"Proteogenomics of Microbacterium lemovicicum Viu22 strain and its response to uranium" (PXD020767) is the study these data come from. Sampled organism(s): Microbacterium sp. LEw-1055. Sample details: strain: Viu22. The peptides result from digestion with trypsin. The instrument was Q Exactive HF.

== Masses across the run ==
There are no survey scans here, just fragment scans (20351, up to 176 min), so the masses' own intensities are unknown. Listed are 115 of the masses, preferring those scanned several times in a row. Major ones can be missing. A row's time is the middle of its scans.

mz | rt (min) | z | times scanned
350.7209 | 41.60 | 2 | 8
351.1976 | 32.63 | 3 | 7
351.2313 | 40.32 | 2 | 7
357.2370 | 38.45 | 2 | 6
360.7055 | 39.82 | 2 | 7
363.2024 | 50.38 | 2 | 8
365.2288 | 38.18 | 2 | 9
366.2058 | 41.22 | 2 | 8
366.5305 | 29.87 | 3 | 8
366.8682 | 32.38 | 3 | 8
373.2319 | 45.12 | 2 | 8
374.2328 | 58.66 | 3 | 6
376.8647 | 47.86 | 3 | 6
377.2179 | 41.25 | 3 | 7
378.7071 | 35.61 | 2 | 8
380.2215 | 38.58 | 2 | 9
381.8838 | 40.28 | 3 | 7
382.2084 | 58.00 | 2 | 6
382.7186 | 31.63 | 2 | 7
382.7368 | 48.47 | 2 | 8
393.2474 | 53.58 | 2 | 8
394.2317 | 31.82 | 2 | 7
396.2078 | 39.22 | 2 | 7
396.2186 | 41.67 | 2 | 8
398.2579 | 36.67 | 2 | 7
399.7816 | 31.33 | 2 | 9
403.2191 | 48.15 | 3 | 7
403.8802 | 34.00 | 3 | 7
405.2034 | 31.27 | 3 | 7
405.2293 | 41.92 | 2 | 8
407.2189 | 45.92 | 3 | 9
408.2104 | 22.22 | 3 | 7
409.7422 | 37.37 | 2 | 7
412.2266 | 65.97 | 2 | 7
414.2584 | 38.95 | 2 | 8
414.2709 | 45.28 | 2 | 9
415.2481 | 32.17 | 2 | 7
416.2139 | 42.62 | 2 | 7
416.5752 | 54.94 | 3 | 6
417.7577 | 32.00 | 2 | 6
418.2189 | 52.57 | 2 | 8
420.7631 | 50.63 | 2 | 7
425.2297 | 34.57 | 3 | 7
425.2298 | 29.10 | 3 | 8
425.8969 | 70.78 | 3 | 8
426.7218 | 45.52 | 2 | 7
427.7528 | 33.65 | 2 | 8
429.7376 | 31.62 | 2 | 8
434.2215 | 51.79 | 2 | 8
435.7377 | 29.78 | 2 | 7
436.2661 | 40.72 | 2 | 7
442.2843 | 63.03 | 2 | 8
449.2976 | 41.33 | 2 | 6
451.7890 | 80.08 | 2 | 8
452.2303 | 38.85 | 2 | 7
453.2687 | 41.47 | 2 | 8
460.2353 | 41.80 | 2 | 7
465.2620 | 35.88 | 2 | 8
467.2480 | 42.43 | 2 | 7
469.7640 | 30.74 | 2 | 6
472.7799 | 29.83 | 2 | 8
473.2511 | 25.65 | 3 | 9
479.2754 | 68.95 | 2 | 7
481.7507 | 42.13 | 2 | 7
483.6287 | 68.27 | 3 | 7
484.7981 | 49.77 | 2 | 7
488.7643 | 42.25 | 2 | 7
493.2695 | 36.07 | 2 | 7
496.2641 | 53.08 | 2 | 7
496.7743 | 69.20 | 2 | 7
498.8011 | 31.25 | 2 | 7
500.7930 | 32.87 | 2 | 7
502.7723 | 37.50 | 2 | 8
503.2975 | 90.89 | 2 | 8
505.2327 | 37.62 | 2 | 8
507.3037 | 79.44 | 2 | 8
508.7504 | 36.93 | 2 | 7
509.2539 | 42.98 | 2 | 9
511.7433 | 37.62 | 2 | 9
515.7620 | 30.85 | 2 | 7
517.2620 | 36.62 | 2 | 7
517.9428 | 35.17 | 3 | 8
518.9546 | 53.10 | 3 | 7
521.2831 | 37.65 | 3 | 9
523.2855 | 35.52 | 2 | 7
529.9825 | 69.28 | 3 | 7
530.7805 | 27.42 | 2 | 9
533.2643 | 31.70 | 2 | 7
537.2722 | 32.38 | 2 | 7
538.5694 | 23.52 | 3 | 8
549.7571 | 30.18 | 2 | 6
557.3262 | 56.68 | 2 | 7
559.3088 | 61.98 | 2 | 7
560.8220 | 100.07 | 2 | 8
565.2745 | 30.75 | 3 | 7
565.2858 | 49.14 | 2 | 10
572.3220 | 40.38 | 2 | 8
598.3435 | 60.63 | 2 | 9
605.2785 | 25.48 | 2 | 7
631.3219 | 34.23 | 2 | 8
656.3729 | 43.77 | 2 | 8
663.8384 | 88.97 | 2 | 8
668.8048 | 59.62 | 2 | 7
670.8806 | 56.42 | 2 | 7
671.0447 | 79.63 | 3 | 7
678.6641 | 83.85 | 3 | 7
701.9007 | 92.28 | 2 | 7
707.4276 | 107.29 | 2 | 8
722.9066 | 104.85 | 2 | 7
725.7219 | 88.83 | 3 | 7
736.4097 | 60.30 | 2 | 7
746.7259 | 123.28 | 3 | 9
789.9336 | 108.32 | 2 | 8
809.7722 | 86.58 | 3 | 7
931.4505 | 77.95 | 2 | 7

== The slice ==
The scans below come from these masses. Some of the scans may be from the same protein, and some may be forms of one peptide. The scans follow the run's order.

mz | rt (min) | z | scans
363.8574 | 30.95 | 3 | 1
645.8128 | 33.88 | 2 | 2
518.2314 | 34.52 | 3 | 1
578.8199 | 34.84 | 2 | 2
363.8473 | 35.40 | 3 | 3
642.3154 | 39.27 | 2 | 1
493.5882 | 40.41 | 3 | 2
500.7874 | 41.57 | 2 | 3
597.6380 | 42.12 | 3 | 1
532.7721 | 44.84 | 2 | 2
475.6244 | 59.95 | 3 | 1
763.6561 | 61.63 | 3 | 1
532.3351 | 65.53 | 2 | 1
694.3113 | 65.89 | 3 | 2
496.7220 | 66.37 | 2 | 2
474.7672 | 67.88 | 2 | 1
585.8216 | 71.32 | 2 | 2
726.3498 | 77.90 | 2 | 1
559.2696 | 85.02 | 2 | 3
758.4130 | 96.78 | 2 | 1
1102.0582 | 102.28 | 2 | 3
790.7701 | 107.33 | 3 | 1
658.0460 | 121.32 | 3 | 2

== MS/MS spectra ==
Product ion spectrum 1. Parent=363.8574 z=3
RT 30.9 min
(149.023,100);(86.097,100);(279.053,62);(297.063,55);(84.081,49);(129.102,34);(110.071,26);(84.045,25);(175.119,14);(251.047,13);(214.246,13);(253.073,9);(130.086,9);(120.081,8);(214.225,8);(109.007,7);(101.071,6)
Candidate sequences: no peptide assigned

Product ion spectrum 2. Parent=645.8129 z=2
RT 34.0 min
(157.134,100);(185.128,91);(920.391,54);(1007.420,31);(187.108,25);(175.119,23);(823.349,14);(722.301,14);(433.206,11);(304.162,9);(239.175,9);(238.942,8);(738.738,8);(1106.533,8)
Candidate sequences:
#1 ALVSPTSSDEER (prob. 0.99)
Peak identities:
175.119,y1
304.162,y2
433.206,y3
722.301,y6
823.349,y7
920.391,y8
1007.420,y9
185.128,b2
157.134,a2
187.108,int VS

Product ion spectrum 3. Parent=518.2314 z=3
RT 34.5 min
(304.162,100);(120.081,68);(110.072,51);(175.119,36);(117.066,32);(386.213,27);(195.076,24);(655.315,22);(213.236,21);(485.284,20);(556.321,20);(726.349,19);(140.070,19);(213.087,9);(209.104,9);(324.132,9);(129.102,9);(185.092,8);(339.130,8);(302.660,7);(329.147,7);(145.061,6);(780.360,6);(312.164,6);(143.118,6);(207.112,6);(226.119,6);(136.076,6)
Candidate sequences:
#1 (pyro)-QTGSFGEHAHVDER (prob. 0.90)
Protein: Translational GTPase TypA (typA, A0ACD4B2Q7, Microbacterium maritypicum)
Peak identities:
175.119,y1
304.162,y2
655.315,y5
726.349,y6
213.087,b2
195.076,b2-H2O
339.130,b4-H2O
185.092,a2
117.066,int GS-CO
145.061,int GS
209.104,int HA
324.132,int GEH
110.072,imm H
120.081,imm F

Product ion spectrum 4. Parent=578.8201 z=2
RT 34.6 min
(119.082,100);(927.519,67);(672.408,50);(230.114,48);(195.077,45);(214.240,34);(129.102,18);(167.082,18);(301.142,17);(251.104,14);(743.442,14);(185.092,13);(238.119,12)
Candidate sequences:
#1 TQPSAPVTVTR (prob. 0.90)
Peak identities:
672.408,y6
743.442,y7
927.519,y9
230.114,b2

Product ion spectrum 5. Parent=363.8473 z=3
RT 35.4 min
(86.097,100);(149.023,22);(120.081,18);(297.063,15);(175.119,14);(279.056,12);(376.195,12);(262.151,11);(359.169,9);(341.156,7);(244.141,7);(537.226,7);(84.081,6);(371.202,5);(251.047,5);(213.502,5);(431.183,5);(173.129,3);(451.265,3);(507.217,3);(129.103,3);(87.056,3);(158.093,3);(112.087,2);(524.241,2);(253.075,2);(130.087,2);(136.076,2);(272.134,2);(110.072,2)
Candidate sequences: no confident match

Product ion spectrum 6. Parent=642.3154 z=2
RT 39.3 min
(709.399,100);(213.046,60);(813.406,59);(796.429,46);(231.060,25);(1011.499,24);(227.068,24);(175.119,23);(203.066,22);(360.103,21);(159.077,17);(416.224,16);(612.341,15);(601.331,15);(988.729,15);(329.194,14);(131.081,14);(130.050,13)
Candidate sequences:
#1 SANPTPDESPLR (prob. 0.90)
Peak identities:
175.119,y1
601.331,y5
813.406,y7
1011.499,y9
159.077,b2
131.081,a2

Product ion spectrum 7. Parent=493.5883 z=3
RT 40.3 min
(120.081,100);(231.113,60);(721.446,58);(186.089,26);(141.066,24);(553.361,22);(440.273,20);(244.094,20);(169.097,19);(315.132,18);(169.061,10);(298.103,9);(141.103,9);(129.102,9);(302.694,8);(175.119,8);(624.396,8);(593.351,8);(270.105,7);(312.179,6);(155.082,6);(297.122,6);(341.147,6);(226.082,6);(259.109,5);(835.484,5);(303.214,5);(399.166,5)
Candidate sequences:
#1 (pyro)-QFANEANPAIHRK (prob. 0.99)
Peak identities:
303.214,y2
440.273,y3
553.361,y4
624.396,y5
721.446,y6
835.484,y7
259.109,b2
129.102,y1-H2O
231.113,a2
141.103,int PA-CO
169.097,int PA
186.089,int AN
226.082,int NE-H2O
244.094,int NE
297.122,int ANE-H2O
315.132,int ANE
120.081,imm F

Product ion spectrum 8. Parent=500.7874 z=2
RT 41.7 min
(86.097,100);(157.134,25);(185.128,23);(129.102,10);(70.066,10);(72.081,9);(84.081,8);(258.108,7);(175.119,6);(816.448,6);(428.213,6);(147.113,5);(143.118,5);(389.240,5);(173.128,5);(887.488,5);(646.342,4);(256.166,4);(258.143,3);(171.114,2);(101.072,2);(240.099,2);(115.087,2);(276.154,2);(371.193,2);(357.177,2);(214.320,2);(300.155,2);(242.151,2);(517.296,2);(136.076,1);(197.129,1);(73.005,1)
Candidate sequences:
#1 IAAVEQIEK (prob. 0.99)
Peak identities:
147.113,y1
276.154,y2
389.240,y3
517.296,y4
646.342,y5
816.448,y7
887.488,y8
185.128,b2
256.166,b3
129.102,y1-H2O
258.143,y2-H2O
157.134,a2
143.118,int AV-CO
171.114,int AV
240.099,int EQ-H2O
242.151,int QI
258.108,int EQ
300.155,int AVE
357.177,int VEQ
371.193,int EQI
428.213,int AVEQ
72.081,imm V
84.081,imm K-NH3
86.097,imm L/I
101.072,imm Q

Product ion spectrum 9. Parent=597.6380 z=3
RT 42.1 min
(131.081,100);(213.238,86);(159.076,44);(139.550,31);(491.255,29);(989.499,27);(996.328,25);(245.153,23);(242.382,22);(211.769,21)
Candidate sequences:
#1 SAVDATTRGDVGAVTSAGR (prob. 0.60)
Peak identities:
491.255,y5
989.499,y11
159.076,b2
131.081,a2

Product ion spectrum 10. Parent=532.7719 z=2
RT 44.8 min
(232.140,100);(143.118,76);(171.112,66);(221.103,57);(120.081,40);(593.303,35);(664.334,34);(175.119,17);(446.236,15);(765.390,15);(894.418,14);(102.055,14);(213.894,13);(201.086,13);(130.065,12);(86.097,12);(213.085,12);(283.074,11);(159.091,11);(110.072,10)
Candidate sequences:
#1 VAETAFVDGR (prob. 0.99)
Peak identities:
175.119,y1
232.140,y2
446.236,y4
593.303,y5
664.334,y6
765.390,y7
171.112,b2
143.118,a2
201.086,int AE
102.055,imm E
120.081,imm F

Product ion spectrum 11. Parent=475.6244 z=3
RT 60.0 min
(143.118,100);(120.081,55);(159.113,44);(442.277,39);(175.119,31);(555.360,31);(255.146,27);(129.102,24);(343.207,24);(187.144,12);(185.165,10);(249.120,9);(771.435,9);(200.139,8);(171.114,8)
Candidate sequences:
#1 KGSGTVIGAVIVAPR (prob. 0.90)
Peak identities:
175.119,y1
343.207,y3
442.277,y4
555.360,y5
771.435,b9
255.146,b3-H2O

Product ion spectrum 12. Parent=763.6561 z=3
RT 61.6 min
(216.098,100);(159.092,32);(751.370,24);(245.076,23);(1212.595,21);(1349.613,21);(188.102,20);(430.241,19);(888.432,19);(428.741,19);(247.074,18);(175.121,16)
Candidate sequences:
#1 TNMDEFAMGSSTEHSAYGPTR (prob. 0.90)
Peak identities:
175.121,y1
430.241,y4
751.370,y7
888.432,y8
1349.613,y13
216.098,b2
188.102,a2
245.076,int DE
247.074,int MD

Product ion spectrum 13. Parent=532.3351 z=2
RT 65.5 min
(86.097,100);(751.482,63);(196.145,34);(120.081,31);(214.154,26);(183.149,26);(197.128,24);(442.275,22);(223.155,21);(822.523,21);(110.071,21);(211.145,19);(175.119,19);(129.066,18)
Candidate sequences:
#1 QIAPIVPAVR (prob. 0.90)
Protein: carbonic anhydrase (MTE01_21540, A0A4Y3QMM8, Microbacterium testaceum)
Peak identities:
175.119,y1
442.275,y4
751.482,y7
822.523,y8
214.154,a2
183.149,int PI-CO
197.128,int VP
211.145,int PI
86.097,imm L/I

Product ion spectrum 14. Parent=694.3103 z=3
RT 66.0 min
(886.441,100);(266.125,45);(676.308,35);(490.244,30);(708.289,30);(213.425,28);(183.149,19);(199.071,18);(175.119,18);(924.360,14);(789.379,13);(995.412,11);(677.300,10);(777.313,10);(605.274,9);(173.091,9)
Candidate sequences:
#1 HQPTDESEAAEPLADWER (prob. 0.99)
Peak identities:
175.119,y1
490.244,y3
605.274,y4
676.308,y5
789.379,y6
886.441,y7
266.125,b2
708.289,b6
924.360,b8
995.412,b9
777.313,b7-H2O

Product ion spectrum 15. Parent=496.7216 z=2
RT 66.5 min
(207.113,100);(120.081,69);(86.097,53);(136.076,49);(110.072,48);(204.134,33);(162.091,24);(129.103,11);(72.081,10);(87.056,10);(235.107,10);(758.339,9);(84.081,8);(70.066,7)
Candidate sequences:
#1 SFYDFEGK (prob. 0.90)
Peak identities:
204.134,y2
758.339,y6
235.107,b2
129.103,y1-H2O
207.113,a2
84.081,imm K-NH3
120.081,imm F
136.076,imm Y

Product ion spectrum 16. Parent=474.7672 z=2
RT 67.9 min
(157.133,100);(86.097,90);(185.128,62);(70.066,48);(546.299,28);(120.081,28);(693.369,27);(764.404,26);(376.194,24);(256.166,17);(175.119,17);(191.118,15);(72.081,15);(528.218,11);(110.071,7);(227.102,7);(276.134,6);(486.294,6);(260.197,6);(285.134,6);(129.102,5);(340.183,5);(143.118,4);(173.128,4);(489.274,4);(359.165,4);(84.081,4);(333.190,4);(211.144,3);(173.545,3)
Candidate sequences:
#1 ALAFGLGGSR (prob. 0.99)
Peak identities:
175.119,y1
376.194,y4
489.274,y5
546.299,y6
693.369,y7
764.404,y8
185.128,b2
256.166,b3
359.165,y4-NH3
157.133,a2
276.134,int AFG
86.097,imm L/I
120.081,imm F

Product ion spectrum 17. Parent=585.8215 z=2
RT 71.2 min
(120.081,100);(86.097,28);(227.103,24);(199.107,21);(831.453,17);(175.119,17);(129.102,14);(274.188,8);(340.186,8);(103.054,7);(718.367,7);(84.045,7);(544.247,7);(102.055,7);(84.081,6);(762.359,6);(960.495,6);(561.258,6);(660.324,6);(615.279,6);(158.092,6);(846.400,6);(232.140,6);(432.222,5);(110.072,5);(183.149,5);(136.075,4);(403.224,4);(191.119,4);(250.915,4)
Candidate sequences:
#1 LPELTVDEVR (prob. 0.99)
Peak identities:
175.119,y1
274.188,y2
403.224,y3
718.367,y6
831.453,y7
960.495,y8
340.186,b3
158.092,y1-NH3
183.149,a2
84.045,imm E-H2O
86.097,imm L/I
102.055,imm E

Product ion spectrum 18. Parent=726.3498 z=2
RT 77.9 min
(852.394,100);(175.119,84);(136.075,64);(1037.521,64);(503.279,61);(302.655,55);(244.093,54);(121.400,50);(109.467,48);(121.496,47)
Candidate sequences:
#1 ATDGAALYADAWAR (prob. 0.60)
Peak identities:
175.119,y1
503.279,y4
852.394,y7
244.093,int DGA
136.075,imm Y

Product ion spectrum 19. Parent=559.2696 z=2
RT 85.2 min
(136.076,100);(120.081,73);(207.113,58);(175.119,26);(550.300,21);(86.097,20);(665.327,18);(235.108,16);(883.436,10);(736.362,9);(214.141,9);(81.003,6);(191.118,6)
Candidate sequences:
#1 AYFADVFER (prob. 0.99)
Peak identities:
175.119,y1
550.300,y4
665.327,y5
736.362,y6
883.436,y7
235.108,b2
207.113,a2
120.081,imm F
136.076,imm Y

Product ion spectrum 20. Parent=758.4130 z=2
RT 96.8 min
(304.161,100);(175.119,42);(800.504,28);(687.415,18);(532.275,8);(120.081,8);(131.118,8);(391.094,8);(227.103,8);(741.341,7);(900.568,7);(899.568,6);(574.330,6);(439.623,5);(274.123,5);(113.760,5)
Candidate sequences:
#1 LC(cam)DDLVIIAGGTIR (prob. 0.65)
#2 LC(cam)DDLVILAGGTIR (prob. 0.25)
Protein: ABC transporter ATP-binding protein (NS220_03490, A0A147F093, Microbacterium testaceum)
Peak identities for the first candidate:
175.119,y1
574.330,y6
687.415,y7
800.504,y8
899.568,y9
274.123,b2
391.094,int C(cam)DD
900.568,y9+i

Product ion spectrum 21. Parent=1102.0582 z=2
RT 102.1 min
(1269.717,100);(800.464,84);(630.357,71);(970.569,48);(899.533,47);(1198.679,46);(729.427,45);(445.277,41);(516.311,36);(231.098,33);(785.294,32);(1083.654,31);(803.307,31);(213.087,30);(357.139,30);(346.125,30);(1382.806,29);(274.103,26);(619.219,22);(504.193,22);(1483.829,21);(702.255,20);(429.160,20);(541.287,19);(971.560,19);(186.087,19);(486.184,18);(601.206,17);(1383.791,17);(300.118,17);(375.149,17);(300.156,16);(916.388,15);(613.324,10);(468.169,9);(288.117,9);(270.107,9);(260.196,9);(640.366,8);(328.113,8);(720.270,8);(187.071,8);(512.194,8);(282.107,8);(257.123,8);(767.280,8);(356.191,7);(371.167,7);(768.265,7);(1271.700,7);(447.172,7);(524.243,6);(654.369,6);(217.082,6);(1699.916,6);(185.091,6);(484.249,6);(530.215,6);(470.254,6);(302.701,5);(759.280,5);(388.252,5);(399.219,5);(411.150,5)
Candidate sequences:
#1 SGETEDTTIADLAVAVNAGQIK (prob. 0.99)
Protein: Enolase (eno, A0A147EVE7, Microbacterium testaceum)
Peak identities:
260.196,y2
388.252,y3
445.277,y4
516.311,y5
630.357,y6
729.427,y7
800.464,y8
899.533,y9
970.569,y10
1083.654,y11
1198.679,y12
1269.717,y13
1382.806,y14
1483.829,y15
1699.916,y17
274.103,b3
375.149,b4
504.193,b5
619.219,b6
720.270,b7
613.324,y6-NH3
357.139,b4-H2O
486.184,b5-H2O
601.206,b6-H2O
702.255,b7-H2O
803.307,b8-H2O
916.388,b9-H2O
186.087,int NA
187.071,int GE
213.087,int ET-H2O
217.082,int DT
231.098,int ET
257.123,int AGQ
270.107,int GET-H2O
288.117,int GET
300.156,int IAD
328.113,int TED-H2O
346.125,int TED
356.191,int AVNA
371.167,int NAGQ
447.172,int TEDT

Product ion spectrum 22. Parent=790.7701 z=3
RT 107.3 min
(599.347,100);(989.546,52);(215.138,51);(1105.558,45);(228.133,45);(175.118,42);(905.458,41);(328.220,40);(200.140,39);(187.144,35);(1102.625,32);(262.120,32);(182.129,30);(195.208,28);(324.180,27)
Candidate sequences:
#1 TLLVADEASTPAVLYQVPVVER (prob. 0.90)
Peak identities:
175.118,y1
599.347,y5
989.546,y8
1102.625,y9
215.138,b2
328.220,b3
187.144,a2
200.140,int QV-CO
228.133,int QV

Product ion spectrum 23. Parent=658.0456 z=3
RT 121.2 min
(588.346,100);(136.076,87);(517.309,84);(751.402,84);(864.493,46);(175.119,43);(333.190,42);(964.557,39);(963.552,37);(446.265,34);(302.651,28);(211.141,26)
Candidate sequences:
#1 EAKPGVSNLLVIYAALTGR (prob. 0.90)
Peak identities:
175.119,y1
333.190,y3
446.265,y4
517.309,y5
588.346,y6
751.402,y7
864.493,y8
963.552,y9
136.076,imm Y
964.557,y9+i

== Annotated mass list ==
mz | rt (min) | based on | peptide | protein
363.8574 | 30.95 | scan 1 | no label | -
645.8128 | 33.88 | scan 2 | ALVSPTSSDEER | -
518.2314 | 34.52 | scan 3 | (pyro)-QTGSFGEHAHVDER | typA
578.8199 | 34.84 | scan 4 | TQPSAPVTVTR | -
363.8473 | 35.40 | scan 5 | no label | -
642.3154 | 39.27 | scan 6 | SANPTPDESPLR | -
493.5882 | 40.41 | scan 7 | (pyro)-QFANEANPAIHRK | -
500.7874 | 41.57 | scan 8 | IAAVEQIEK | -
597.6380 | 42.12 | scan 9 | SAVDATTRGDVGAVTSAGR (uncertain) | -
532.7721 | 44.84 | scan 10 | VAETAFVDGR | -
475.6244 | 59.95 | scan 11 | KGSGTVIGAVIVAPR | -
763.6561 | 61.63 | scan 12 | TNMDEFAMGSSTEHSAYGPTR | -
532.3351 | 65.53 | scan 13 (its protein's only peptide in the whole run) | QIAPIVPAVR | carbonic anhydrase (A0A4Y3QMM8) (rests on one peptide)
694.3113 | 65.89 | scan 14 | HQPTDESEAAEPLADWER | -
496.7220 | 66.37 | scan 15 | SFYDFEGK | -
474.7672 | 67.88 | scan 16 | ALAFGLGGSR | -
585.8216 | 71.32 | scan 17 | LPELTVDEVR | -
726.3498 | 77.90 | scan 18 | ATDGAALYADAWAR (uncertain) | -
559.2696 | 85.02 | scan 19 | AYFADVFER | -
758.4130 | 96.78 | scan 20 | LC(cam)DDLVIIAGGTIR (I or L uncertain) | ABC transporter ATP-binding protein (A0A147F093)
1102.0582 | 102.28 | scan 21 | SGETEDTTIADLAVAVNAGQIK | eno
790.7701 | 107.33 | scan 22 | TLLVADEASTPAVLYQVPVVER | -
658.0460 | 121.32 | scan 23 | EAKPGVSNLLVIYAALTGR | -